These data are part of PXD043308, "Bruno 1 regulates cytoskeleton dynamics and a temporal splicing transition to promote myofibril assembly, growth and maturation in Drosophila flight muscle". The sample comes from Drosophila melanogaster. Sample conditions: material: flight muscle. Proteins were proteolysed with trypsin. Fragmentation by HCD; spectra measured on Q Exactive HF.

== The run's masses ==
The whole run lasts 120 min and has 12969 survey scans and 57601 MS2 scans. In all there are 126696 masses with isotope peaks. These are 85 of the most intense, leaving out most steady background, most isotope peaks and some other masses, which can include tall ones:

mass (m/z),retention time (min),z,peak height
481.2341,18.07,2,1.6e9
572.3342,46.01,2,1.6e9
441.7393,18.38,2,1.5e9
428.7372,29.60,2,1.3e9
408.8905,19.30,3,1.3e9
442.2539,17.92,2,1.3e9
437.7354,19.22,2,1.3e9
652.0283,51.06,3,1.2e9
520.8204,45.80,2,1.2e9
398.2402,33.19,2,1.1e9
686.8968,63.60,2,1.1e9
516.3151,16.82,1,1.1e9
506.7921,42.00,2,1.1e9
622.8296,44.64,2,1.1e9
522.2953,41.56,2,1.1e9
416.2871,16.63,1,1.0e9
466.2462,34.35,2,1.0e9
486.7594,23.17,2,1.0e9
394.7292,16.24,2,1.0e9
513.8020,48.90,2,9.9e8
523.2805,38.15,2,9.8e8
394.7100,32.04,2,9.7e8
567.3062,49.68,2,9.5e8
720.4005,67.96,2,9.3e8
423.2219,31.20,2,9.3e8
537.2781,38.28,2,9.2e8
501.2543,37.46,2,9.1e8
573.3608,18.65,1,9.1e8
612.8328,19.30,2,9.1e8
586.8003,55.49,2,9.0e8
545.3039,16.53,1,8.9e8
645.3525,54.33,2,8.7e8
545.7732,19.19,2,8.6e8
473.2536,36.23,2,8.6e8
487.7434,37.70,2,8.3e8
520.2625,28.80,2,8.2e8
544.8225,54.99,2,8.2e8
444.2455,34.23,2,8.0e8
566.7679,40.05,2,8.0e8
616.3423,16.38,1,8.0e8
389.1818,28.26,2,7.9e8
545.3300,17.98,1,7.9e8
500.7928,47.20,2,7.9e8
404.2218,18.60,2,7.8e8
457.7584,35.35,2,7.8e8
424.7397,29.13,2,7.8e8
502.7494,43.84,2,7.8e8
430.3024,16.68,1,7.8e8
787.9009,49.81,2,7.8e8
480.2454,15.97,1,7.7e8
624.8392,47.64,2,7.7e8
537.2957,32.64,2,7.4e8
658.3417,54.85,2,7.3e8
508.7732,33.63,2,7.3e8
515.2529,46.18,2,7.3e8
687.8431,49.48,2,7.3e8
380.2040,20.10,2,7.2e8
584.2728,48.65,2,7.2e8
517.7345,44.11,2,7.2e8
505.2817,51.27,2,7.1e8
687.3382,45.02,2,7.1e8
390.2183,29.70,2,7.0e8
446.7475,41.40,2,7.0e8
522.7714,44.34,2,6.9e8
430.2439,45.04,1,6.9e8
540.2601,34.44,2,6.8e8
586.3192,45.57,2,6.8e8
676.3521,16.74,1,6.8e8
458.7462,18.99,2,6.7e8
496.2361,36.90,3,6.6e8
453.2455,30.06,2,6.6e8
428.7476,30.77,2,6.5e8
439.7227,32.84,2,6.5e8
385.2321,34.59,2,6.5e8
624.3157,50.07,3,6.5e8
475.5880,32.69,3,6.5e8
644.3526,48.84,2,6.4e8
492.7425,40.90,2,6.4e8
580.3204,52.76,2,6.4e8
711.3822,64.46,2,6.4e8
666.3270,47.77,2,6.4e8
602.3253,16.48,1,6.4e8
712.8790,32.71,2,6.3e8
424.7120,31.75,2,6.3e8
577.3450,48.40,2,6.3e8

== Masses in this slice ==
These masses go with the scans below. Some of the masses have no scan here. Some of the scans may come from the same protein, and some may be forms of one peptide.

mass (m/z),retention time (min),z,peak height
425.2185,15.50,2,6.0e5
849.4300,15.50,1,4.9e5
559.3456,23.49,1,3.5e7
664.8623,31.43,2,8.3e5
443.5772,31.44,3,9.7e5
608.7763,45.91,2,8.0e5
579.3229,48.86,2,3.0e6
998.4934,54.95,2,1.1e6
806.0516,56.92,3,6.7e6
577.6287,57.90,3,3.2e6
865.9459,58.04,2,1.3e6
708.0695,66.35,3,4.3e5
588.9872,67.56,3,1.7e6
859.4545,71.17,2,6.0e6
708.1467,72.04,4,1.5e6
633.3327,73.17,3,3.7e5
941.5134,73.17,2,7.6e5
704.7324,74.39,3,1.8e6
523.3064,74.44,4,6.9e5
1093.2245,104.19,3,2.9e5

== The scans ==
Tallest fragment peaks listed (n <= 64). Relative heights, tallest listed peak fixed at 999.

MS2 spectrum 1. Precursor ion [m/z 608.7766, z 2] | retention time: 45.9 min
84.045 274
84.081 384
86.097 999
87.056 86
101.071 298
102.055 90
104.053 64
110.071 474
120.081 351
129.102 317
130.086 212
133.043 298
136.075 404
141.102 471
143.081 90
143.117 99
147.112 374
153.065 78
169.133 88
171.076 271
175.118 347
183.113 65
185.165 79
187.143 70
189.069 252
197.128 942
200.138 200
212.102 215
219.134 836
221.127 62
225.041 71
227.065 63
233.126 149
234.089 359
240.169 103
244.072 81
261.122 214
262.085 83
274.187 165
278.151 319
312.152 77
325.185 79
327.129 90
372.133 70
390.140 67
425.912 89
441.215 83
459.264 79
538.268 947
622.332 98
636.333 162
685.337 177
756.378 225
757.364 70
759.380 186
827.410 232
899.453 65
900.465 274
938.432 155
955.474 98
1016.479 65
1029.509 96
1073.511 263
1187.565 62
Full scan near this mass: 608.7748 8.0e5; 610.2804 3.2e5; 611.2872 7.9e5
Identified fragments: 84.05 [imm. Q-17] | 84.08 [imm. K-17] | 101.07 [imm. Q] | 104.05 [imm. M] | 120.08 [imm. F] | 129.10 [y(1)-18] | 130.09 [y(1)-17] | 133.04 [a(1)] | 136.08 [imm. Y] | 147.11 [y(1)] | 234.09 [a(2)] | 244.07 [b(2)-18] | 262.09 [b(2)] | 278.15 [y(2)] | 372.13 [b(3)-18] | 390.14 [b(3)] | 441.22 [y(3)] | 538.27 [y(4)] | 685.34 [y(5)] | 756.38 [y(6)] | 827.41 [y(7)] | 955.47 [y(8)]
Assignment: C(+57.02)TQAAFPYMK
Confidence: 99%
Alternatives: -
Source protein: Peroxisomal multifunctional enzyme type 2 (Mfe2, Q9VXJ0)

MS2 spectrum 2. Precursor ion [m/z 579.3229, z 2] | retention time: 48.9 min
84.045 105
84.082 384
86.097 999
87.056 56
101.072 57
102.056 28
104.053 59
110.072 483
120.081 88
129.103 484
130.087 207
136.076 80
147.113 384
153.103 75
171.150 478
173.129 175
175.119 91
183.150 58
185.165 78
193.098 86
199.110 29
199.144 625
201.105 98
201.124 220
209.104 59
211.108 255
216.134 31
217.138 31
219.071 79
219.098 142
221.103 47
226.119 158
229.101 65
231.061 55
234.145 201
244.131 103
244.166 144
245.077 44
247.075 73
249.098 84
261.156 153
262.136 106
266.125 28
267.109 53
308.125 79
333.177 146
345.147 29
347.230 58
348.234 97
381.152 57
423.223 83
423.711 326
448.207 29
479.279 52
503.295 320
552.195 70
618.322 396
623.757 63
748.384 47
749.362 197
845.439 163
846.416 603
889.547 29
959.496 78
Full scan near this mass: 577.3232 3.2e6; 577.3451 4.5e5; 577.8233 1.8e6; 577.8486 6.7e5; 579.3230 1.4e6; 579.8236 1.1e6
Identified fragments: 84.05 [imm. Q-17] | 86.10 [imm. L/I] | 101.07 [imm. Q] | 104.05 [imm. M] | 171.15 [a(2)] | 175.12 [y(1)] | 199.14 [b(2)] | 201.11 [internal PM-28] | 229.10 [internal PM] | 247.08 [internal MN(+0.98)] | 423.71 [y(7)^2] | 503.30 [y(4)] | 618.32 [y(5)] | 749.36 [y(6)] | 846.42 [y(7)] | 959.50 [y(8)]
Assignment: VVLPMN(+0.98)SQIR
Confidence: 98%
Alternatives: -
Source protein: Cytochrome c oxidase subunit 2 (mt:CoII, P00408)

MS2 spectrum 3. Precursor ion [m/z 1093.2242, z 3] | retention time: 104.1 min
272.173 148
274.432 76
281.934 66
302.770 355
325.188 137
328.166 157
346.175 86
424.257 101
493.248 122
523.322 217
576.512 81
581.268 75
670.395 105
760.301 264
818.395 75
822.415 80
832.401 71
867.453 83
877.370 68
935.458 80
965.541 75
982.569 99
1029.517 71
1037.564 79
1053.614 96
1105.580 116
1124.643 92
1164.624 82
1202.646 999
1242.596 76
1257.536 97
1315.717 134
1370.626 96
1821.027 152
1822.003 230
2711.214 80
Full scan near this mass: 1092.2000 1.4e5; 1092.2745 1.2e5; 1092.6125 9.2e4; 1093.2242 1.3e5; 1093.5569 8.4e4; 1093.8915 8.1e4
Identified fragments: 328.17 [internal PTF-18] | 346.18 [internal PTF] | 493.25 [internal PTFF] | 581.27 [y(5)] | 822.42 [y(7)] | 1037.56 [y(19)-17^2] | 1105.58 [y(10)] | 1202.65 [y(11)] | 1257.54 [b(11)] | 1315.72 [y(12)] | 1370.63 [b(12)]
Assignment: FLYENDADFAAIPTFFVLPGLLLQMSTDK isolated at M+1
Confidence: 90%
Alternatives: -
Source protein: Peroxisomal multifunctional enzyme type 2 (Mfe2, Q9VXJ0)

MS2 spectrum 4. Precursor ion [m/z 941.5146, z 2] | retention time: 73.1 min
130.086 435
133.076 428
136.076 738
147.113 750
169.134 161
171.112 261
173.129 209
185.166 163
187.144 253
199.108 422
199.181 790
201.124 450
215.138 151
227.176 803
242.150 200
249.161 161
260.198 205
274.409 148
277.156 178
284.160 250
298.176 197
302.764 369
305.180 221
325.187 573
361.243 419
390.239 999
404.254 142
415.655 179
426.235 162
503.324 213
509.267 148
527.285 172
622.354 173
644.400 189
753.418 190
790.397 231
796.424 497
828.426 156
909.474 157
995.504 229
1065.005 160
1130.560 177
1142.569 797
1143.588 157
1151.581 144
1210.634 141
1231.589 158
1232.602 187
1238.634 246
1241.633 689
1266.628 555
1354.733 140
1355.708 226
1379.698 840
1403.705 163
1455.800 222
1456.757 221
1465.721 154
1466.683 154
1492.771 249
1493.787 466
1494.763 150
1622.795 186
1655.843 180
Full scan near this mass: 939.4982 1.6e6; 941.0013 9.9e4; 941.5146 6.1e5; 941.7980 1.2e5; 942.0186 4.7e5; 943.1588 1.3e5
Identified fragments: 130.09 [y(1)-17] | 136.08 [imm. Y] | 147.11 [y(1)] | 173.13 [internal VT-28] | 187.14 [internal TL-28] | 199.18 [a(2)] | 201.12 [internal VT] | 215.14 [internal TL] | 227.18 [b(2)] | 249.16 [internal LY-28] | 260.20 [y(2)] | 277.16 [internal LY] | 284.16 [internal PSV] | 361.24 [y(3)] | 390.24 [b(3)] | 503.32 [b(4)] | 644.40 [y(6)] | 828.43 [y(14)^2] | 909.47 [y(8)] | 1151.58 [y(10)] | 1210.63 [a(10)] | 1238.63 [b(10)] | 1266.63 [y(11)] | 1379.70 [y(12)] | 1492.77 [y(13)] | 1655.84 [y(14)]
Assignment: LLYLLDEINEPSVTLK + a sodium ion in place of a proton (+21.982 Da) (site open)
Confidence: 90%
Alternatives: -
Source protein: Cytochrome c oxidase subunit 2 (mt:CoII, P00408)

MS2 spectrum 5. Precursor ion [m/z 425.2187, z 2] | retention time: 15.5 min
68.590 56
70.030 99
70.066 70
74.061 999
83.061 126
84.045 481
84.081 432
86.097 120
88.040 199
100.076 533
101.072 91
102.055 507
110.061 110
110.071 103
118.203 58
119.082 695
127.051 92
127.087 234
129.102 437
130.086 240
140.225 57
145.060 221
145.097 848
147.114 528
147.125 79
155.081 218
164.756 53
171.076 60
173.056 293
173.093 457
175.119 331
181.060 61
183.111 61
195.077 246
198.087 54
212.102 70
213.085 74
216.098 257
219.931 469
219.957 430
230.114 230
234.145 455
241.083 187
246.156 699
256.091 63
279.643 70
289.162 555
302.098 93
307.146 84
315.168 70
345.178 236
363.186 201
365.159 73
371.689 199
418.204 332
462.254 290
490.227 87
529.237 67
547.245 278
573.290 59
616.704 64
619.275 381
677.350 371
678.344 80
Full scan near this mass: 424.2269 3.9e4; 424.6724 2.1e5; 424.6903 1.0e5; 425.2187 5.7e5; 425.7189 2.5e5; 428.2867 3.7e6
Identified fragments: 74.06 [imm. T] | 84.05 [imm. E-18] | 84.08 [imm. K-17] | 101.07 [imm. Q] | 102.06 [imm. E] | 129.10 [y(1)-18] | 130.09 [y(1)-17] | 145.10 [a(2)] | 147.11 [y(1)] | 155.08 [b(2)-18] | 173.09 [b(2)] | 234.15 [y(2)] | 315.17 [internal SQV] | 345.18 [y(3)-18] | 363.19 [y(3)] | 462.25 [y(4)] | 573.29 [y(5)-17] | 677.35 [y(6)]
Assignment: ATSQVESK
Confidence: 99%
Alternatives: -
Source protein: 3-dehydrosphinganine reductase (Kdsr, Q9VBU5)

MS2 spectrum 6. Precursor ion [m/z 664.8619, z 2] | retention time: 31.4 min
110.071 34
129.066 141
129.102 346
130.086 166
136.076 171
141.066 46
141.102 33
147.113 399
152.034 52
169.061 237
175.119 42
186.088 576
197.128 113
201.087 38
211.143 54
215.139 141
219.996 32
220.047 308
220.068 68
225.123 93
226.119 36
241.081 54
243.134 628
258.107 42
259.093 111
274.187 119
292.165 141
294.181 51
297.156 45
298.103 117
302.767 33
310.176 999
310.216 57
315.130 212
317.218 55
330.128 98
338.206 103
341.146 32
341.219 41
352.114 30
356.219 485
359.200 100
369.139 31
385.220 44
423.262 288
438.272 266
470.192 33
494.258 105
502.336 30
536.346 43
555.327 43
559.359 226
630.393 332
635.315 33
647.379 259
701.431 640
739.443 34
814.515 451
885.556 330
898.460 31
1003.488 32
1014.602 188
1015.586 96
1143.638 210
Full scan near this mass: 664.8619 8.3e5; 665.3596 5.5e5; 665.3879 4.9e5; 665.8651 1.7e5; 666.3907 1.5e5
Identified fragments: 129.10 [y(1)-18] | 130.09 [y(1)-17] | 147.11 [y(1)] | 169.06 [b(2)-17] | 186.09 [b(2)] | 298.10 [b(3)-17] | 315.13 [b(3)] | 317.22 [y(3)] | 330.13 [internal EEA] | 385.22 [internal AAGK(+57.02)] | 502.34 [y(4)] | 559.36 [y(5)] | 630.39 [y(6)] | 701.43 [y(7)] | 814.52 [y(8)] | 885.56 [y(9)] | 1014.60 [y(10)] | 1143.64 [y(11)]
Assignment: GQEEALAAGK(+57.02)AVK
Confidence: 90%
Alternatives: -
Source protein: Phosphoglycerate mutase (Pglym78, A5XD83)

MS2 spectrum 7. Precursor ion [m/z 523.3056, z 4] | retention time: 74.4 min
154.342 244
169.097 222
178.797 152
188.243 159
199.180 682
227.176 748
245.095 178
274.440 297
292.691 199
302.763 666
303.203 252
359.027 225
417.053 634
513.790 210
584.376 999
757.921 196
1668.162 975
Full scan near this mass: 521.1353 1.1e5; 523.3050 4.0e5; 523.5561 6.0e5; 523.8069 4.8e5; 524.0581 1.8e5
Identified fragments: 169.10 [internal PA] | 199.18 [a(2)] | 227.18 [b(2)] | 292.69 [y(6)^2] | 303.20 [y(3)] | 584.38 [y(6)]
Assignment: ILVTAADVIHSWTVPALGVK
Confidence: 60%
Alternatives: -
Source protein: Cytochrome c oxidase subunit 2 (mt:CoII, P00408), if the peptide is right

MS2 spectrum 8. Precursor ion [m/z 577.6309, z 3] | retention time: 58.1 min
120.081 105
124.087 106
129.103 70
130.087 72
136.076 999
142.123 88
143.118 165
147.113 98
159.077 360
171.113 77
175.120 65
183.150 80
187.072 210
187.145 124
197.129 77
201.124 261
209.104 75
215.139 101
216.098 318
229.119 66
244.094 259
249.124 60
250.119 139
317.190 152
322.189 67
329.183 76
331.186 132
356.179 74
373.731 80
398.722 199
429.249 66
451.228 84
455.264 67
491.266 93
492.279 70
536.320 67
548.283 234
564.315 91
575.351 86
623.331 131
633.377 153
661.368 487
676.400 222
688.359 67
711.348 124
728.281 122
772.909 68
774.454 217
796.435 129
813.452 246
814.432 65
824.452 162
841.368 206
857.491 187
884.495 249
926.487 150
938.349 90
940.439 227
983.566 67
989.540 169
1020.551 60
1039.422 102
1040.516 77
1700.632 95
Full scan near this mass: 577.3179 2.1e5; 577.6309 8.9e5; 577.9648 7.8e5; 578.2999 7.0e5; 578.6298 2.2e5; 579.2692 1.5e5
Identified fragments: 120.08 [imm. F] | 159.08 [a(2)] | 175.12 [y(1)] | 187.07 [b(2)] | 216.10 [a(3)] | 244.09 [b(3)] | 398.72 [y(7)-17^2] | 575.35 [y(5)] | 623.33 [y(11)^2] | 676.40 [y(6)] | 772.91 [y(14)^2] | 796.44 [y(7)-17] | 813.45 [y(7)] | 884.50 [y(8)] | 983.57 [y(9)]
Assignment: DAGLEFDVAHTSVLTR
Confidence: 99%
Alternatives: -
Source protein: a variant or close relative of Phosphoglycerate mutase (Pglym78, A5XD83)

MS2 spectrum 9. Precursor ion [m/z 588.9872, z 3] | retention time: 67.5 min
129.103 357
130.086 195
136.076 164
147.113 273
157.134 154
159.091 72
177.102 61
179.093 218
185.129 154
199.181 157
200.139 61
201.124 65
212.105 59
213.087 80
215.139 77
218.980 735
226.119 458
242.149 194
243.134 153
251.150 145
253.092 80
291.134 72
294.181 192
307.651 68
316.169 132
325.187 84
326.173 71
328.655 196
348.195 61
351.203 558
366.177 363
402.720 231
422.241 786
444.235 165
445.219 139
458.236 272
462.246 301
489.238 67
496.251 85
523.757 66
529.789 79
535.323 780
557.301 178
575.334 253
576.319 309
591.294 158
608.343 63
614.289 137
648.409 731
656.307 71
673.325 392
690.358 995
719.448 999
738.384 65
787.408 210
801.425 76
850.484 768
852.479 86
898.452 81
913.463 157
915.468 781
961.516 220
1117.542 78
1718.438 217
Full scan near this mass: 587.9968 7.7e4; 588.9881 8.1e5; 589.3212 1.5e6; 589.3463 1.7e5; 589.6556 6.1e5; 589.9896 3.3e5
Identified fragments: 129.10 [y(1)-18] | 130.09 [y(1)-17] | 147.11 [y(1)] | 157.13 [internal AL-28] | 185.13 [internal AL] | 212.11 [b(2)] | 213.09 [internal DP] | 226.12 [internal PQ] | 242.15 [internal LAG] | 251.15 [internal LH] | 294.18 [y(2)] | 316.17 [internal MAL] | 325.19 [b(3)] | 326.17 [internal IDP] | 351.20 [y(3)] | 366.18 [internal HID] | 422.24 [y(4)] | 444.24 [b(4)-18] | 445.22 [b(4)-17] | 458.24 [b(8)^2] | 462.25 [b(4)] | 523.76 [b(9)^2] | 529.79 [y(10)-17^2] | 535.32 [y(5)] | 575.33 [b(5)] | 648.41 [y(6)] | 673.33 [b(6)-17] | 690.36 [b(6)] | 719.45 [y(7)] | 787.41 [b(7)] | 850.48 [y(8)] | 898.45 [b(8)-17] | 915.47 [b(8)] | 961.52 [y(9)-17] | 1117.54 [b(10)]
Assignment: NPLHIDPQMALLAGFK
Confidence: 99%
Alternatives: -
Source protein: Peroxisomal multifunctional enzyme type 2 (Mfe2, Q9VXJ0)

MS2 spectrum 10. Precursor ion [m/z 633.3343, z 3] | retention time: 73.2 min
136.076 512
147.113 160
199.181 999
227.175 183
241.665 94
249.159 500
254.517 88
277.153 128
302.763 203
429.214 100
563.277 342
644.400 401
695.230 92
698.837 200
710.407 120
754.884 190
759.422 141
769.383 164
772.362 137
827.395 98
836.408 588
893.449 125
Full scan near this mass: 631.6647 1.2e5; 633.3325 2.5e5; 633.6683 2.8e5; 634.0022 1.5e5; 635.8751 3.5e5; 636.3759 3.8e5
Identified fragments: 136.08 [imm. Y] | 147.11 [y(1)] | 199.18 [a(2)] | 227.18 [b(2)] | 249.16 [internal LY-28] | 277.15 [internal LY] | 644.40 [y(6)] | 754.88 [y(13)^2] | 769.38 [b(6)] | 836.41 [y(14)^2]
Assignment: LLYLLDEINEPSVTLK with a calcium ion in place of two protons (+37.947 Da); the site is not settled
Confidence: 40%
Alternatives: -
Source protein: Cytochrome c oxidase subunit 2 (mt:CoII, P00408), if the peptide is right

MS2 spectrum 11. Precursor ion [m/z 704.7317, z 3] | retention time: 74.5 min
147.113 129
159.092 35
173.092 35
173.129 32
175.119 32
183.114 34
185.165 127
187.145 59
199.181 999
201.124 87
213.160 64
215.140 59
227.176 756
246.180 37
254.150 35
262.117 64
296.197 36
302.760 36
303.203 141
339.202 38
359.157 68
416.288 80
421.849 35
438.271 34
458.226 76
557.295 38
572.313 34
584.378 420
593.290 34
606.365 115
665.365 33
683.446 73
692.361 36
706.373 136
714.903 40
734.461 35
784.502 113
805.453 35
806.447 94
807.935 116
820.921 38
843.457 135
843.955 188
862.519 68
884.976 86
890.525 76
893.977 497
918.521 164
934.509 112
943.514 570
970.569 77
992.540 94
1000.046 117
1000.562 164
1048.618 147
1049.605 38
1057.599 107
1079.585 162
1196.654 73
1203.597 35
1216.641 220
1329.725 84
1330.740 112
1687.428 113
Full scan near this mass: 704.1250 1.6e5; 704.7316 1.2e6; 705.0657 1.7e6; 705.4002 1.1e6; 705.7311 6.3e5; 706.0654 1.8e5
Identified fragments: no ion series assigned
Assignment: unidentified

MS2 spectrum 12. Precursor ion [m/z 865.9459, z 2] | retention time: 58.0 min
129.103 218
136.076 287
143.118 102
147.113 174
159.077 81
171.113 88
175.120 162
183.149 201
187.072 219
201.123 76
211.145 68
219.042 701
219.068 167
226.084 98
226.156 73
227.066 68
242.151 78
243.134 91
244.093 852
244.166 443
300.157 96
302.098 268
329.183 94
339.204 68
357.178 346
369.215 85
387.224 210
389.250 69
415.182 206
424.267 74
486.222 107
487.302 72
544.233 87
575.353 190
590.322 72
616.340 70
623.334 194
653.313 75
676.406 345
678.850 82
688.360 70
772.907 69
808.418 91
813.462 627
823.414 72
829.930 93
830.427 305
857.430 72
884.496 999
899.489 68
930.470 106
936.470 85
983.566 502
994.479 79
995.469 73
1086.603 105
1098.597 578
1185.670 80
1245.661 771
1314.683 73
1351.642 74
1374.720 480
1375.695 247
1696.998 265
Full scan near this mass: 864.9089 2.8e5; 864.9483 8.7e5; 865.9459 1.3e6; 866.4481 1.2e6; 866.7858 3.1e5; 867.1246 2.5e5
Same neutral mass as scan 8, at another charge and at about the same time. The peaks in common include scan 8's y(1), y(5), y(6), y(7), y(8), y(9), y(11)^2 and y(14)^2.
Identified fragments: 143.12 [internal GL-28] | 159.08 [a(2)] | 171.11 [internal GL] | 175.12 [y(1)] | 187.07 [b(2)] | 226.08 [b(3)-18] | 242.15 [internal AGL] | 243.13 [internal LE] | 244.09 [b(3)] | 300.16 [internal GLE] | 329.18 [a(4)] | 357.18 [b(4)] | 389.25 [y(3)] | 486.22 [b(5)] | 575.35 [y(5)] | 623.33 [y(11)^2] | 676.41 [y(6)] | 678.85 [y(12)-18^2] | 772.91 [y(14)^2] | 808.42 [y(15)^2] | 813.46 [y(7)] | 857.43 [p-17^2] | 884.50 [y(8)] | 983.57 [y(9)] | 1098.60 [y(10)] | 1245.66 [y(11)] | 1374.72 [y(12)]
Assignment: DAGLEFDVAHTSVLTR
Confidence: 90%
Alternatives: -
Source protein: a variant or close relative of Phosphoglycerate mutase (Pglym78, A5XD83)

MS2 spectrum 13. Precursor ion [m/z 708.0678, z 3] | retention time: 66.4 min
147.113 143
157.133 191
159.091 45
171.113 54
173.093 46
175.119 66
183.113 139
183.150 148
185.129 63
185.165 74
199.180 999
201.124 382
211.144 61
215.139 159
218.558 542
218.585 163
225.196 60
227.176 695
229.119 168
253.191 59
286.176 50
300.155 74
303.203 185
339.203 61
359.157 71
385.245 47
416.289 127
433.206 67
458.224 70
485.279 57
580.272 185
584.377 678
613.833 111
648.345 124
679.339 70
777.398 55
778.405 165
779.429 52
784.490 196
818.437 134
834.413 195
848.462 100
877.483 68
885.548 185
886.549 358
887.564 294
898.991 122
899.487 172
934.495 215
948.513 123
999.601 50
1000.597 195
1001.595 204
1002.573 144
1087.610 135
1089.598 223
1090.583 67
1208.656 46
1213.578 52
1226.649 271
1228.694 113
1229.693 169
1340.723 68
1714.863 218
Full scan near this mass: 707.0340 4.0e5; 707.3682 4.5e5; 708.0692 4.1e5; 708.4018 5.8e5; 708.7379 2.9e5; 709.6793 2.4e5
Identified fragments: 147.11 [y(1)] | 157.13 [internal AL-28] | 159.09 [imm. W] | 171.11 [internal LG] | 173.09 [internal TA] | 183.11 [internal VT-18] | 185.13 [internal AL] | 199.18 [a(2)] | 201.12 [internal VT] | 227.18 [b(2)] | 286.18 [y(3)-17] | 303.20 [y(3)] | 339.20 [internal PALG] | 359.16 [internal TAAD] | 385.25 [internal LVTA] | 416.29 [y(4)] | 584.38 [y(6)] | 613.83 [y(11)^2] | 784.49 [y(8)] | 818.44 [b(15)^2] | 848.46 [y(16)^2] | 898.99 [y(17)^2] | 899.49 [y(17)^2 iso1] | 948.51 [y(18)^2] | 1002.57 [y(9)] | 1089.60 [y(10)] | 1208.66 [y(11)-18] | 1226.65 [y(11)]
Assignment: ILVTAADVIHSW(+31.99)TVPALGVK
Confidence: 90%
Alternatives: -
Source protein: Cytochrome c oxidase subunit 2 (mt:CoII, P00408)

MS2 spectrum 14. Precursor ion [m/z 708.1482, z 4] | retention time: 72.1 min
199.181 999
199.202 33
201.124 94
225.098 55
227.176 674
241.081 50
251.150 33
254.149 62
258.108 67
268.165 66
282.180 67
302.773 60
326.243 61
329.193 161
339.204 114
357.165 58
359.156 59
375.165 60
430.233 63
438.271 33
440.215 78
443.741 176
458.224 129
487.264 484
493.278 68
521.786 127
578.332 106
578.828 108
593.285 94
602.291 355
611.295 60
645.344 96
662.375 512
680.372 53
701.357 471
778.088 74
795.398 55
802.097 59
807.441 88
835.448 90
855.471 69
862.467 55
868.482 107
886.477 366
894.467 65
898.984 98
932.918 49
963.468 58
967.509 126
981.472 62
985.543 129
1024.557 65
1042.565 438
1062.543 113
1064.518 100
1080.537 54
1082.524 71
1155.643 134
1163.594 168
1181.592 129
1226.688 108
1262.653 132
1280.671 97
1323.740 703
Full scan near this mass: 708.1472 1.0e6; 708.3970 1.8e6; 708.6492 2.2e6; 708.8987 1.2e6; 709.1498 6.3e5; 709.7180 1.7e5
Identified fragments: 199.18 [a(2)] | 201.12 [internal VT] | 225.10 [internal HS] | 227.18 [b(2)] | 251.15 [internal IH] | 258.11 [internal AAD] | 268.17 [internal VPA] | 282.18 [internal PAL] | 326.24 [b(3)] | 329.19 [y(3)] | 339.20 [internal PALG] | 359.16 [internal TAAD] | 375.17 [internal SWT] | 438.27 [internal PALGV] | 443.74 [y(8)^2] | 487.26 [y(5)] | 493.28 [y(9)^2] | 521.79 [y(10)^2] | 578.33 [y(11)^2] | 578.83 [y(11)^2 iso1] | 602.29 [y(6)] | 645.34 [y(18)^3] | 662.38 [y(13)^2] | 701.36 [y(7)] | 778.09 [y(22)^3] | 835.45 [y(24)^3] | 855.47 [y(16)^2] | 886.48 [y(8)] | 898.98 [y(17)^2] | 967.51 [y(18)^2] | 985.54 [y(9)] | 1024.56 [y(10)-18] | 1042.57 [y(10)] | 1155.64 [y(11)] | 1226.69 [y(12)] | 1323.74 [y(13)]
Assignment: ILVTAADVIHSWTVPALGVK(+57.02)VDGTPGR
Confidence: 90%
Alternatives: -
Source protein: Cytochrome c oxidase subunit 2 (mt:CoII, P00408)

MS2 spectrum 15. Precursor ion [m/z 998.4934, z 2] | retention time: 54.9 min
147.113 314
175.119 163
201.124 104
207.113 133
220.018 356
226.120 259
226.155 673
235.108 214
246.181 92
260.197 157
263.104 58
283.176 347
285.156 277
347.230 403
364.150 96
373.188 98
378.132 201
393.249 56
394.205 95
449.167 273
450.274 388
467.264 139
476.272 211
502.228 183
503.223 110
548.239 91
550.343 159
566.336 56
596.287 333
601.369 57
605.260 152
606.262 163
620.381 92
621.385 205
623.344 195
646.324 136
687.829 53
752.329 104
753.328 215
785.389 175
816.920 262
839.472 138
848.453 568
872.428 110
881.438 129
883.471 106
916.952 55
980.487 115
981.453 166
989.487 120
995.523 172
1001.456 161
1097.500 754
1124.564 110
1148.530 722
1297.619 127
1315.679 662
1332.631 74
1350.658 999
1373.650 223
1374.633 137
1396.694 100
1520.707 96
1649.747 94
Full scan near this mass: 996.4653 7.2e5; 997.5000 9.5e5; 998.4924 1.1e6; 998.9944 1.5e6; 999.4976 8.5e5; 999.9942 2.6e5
Identified fragments: 147.11 [y(1)] | 201.12 [internal SL] | 207.11 [a(2)] | 226.12 [internal PQ] | 226.16 [internal PK] | 235.11 [b(2)] | 260.20 [y(2)] | 283.18 [internal GPK] | 347.23 [y(3)] | 364.15 [b(3)] | 373.19 [internal FPQ] | 476.27 [y(4)] | 502.23 [internal EFPQ] | 623.34 [y(5)] | 646.32 [b(6)] | 816.92 [y(14)^2] | 848.45 [y(7)] | 881.44 [y(15)^2] | 916.95 [y(16)^2] | 989.49 [p-18^2] | 995.52 [y(8)] | 1001.46 [b(9)] | 1124.56 [y(9)] | 1148.53 [b(10)] | 1350.66 [y(11)] | 1373.65 [b(12)] | 1520.71 [b(13)] | 1649.75 [b(14)]
Assignment: YAEGPKPEEFPQFESLK
Confidence: 99%
Alternatives: -
Source protein: Phosphoglycerate mutase (Pglym78, A5XD83)

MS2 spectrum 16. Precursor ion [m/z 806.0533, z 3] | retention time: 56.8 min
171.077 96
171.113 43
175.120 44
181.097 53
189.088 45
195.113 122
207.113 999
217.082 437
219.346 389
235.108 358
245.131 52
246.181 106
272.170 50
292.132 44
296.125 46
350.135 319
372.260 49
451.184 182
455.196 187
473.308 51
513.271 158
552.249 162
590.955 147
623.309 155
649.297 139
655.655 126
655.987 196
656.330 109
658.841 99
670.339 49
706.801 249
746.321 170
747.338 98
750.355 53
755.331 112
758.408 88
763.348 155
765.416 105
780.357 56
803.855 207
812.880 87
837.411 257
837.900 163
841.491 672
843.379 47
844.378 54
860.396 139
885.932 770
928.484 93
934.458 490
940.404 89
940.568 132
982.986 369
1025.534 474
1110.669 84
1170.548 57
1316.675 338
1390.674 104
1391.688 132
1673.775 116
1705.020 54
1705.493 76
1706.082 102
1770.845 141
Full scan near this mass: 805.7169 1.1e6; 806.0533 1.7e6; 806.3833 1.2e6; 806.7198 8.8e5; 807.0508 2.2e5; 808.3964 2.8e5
Identified fragments: 189.09 [internal DT-28] | 195.11 [internal PP] | 207.11 [a(2)] | 217.08 [internal DT] | 235.11 [b(2)] | 246.18 [y(2)] | 350.14 [b(3)] | 451.18 [b(4)] | 455.20 [internal PPME] | 473.31 [y(4)] | 513.27 [y(8)^2] | 552.25 [internal PPPME] | 658.84 [y(11)^2] | 765.42 [y(6)] | 780.36 [y(13)-17^2] | 837.41 [y(14)^2] | 885.93 [y(15)^2] | 928.48 [y(7)] | 934.46 [y(16)^2] | 982.99 [y(17)^2] | 1025.53 [y(8)] | 1316.68 [y(11)] | 1673.78 [y(14)] | 1770.85 [y(15)]
Assignment: SFDTPPPPMEPGHPYYENIVK isolated at M+1
Confidence: 99%
Alternatives: -
Source protein: Phosphoglycerate mutase (Pglym78, A5XD83)

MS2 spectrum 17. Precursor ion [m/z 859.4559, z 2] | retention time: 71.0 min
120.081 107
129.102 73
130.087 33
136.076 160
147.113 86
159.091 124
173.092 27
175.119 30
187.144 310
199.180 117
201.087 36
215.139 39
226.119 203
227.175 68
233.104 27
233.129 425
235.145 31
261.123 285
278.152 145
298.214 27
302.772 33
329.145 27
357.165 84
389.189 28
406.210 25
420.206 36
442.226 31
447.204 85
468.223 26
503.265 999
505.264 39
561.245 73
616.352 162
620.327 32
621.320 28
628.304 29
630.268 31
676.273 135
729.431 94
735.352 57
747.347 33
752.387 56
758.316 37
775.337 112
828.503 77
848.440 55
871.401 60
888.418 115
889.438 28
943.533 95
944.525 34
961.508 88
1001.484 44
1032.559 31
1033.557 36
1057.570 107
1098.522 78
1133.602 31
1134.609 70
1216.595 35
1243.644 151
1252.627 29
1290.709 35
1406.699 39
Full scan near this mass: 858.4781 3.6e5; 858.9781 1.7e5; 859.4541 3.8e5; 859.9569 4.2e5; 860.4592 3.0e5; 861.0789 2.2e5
Identified fragments: 129.10 [y(1)-18] | 130.09 [y(1)-17] | 136.08 [imm. Y] | 147.11 [y(1)] | 159.09 [imm. W] | 187.14 [a(2)] | 199.18 [internal II-28] | 215.14 [b(2)] | 226.12 [internal PQ] | 227.18 [internal II] | 261.12 [y(2)-17] | 278.15 [y(2)] | 329.15 [internal NDV] | 389.19 [y(3)-17] | 406.21 [y(3)] | 442.23 [internal NDVI] | 447.20 [internal PYW] | 503.27 [y(4)] | 561.25 [internal PYWN] | 616.35 [y(5)] | 676.27 [internal PYWND] | 729.43 [y(6)] | 752.39 [y(12)^2] | 775.34 [internal PYWNDV] | 828.50 [y(7)] | 943.53 [y(8)] | 1057.57 [y(9)] | 1243.64 [y(10)] | 1406.70 [y(11)]
Assignment: TLPYWNDVIIPQMK
Confidence: 99%
Alternatives: -
Source protein: Phosphoglycerate mutase (Pglym78, A5XD83)

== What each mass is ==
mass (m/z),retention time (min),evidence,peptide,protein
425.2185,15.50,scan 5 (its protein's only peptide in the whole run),ATSQVESK,Kdsr (rests on one peptide)
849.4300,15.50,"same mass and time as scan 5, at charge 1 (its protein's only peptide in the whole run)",ATSQVESK,Kdsr (rests on one peptide)
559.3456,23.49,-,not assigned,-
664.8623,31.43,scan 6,GQEEALAAGK(+57.02)AVK,Pglym78
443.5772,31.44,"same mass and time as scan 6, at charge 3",GQEEALAAGK(+57.02)AVK,Pglym78
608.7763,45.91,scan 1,C(+57.02)TQAAFPYMK,Mfe2
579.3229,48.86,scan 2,VVLPMN(+0.98)SQIR,mt:CoII
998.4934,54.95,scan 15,YAEGPKPEEFPQFESLK,Pglym78
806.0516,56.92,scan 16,SFDTPPPPMEPGHPYYENIVK isolated at M+1,Pglym78
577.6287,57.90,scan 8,DAGLEFDVAHTSVLTR,a variant or close relative of Pglym78
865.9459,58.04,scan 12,DAGLEFDVAHTSVLTR,a variant or close relative of Pglym78
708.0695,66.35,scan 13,ILVTAADVIHSW(+31.99)TVPALGVK,mt:CoII
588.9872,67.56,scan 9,NPLHIDPQMALLAGFK,Mfe2
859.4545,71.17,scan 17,TLPYWNDVIIPQMK,Pglym78
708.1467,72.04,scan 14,ILVTAADVIHSWTVPALGVK(+57.02)VDGTPGR,mt:CoII
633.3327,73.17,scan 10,LLYLLDEINEPSVTLK + a calcium ion in place of two protons (+37.947 Da) (site open) (only a guess),"mt:CoII, if the peptide is right"
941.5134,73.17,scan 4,LLYLLDEINEPSVTLK with a sodium ion in place of a proton (+21.982 Da) (unlocalised),mt:CoII
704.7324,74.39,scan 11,not assigned,-
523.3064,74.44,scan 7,ILVTAADVIHSWTVPALGVK (uncertain),"mt:CoII, if the peptide is right"
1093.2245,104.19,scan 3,FLYENDADFAAIPTFFVLPGLLLQMSTDK isolated at M+1,Mfe2

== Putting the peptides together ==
- Scans 1, 3 and 9: 3 peptides of Peroxisomal multifunctional enzyme type 2 (Mfe2, Q9VXJ0). These scans cover residues 133-142, 344-372 and 498-513 of its 598 residues.
- Scans 2, 4, 13 and 14: 4 peptides of Cytochrome c oxidase subunit 2 (mt:CoII, P00408). These scans cover residues 83-98 and 142-178 of its 228 residues. Scans 7 and 10 may belong here too.
- Scans 6, 8, 12, 15, 16 and 17: 5 peptides of Phosphoglycerate mutase (Pglym78, A5XD83) or of its close relatives.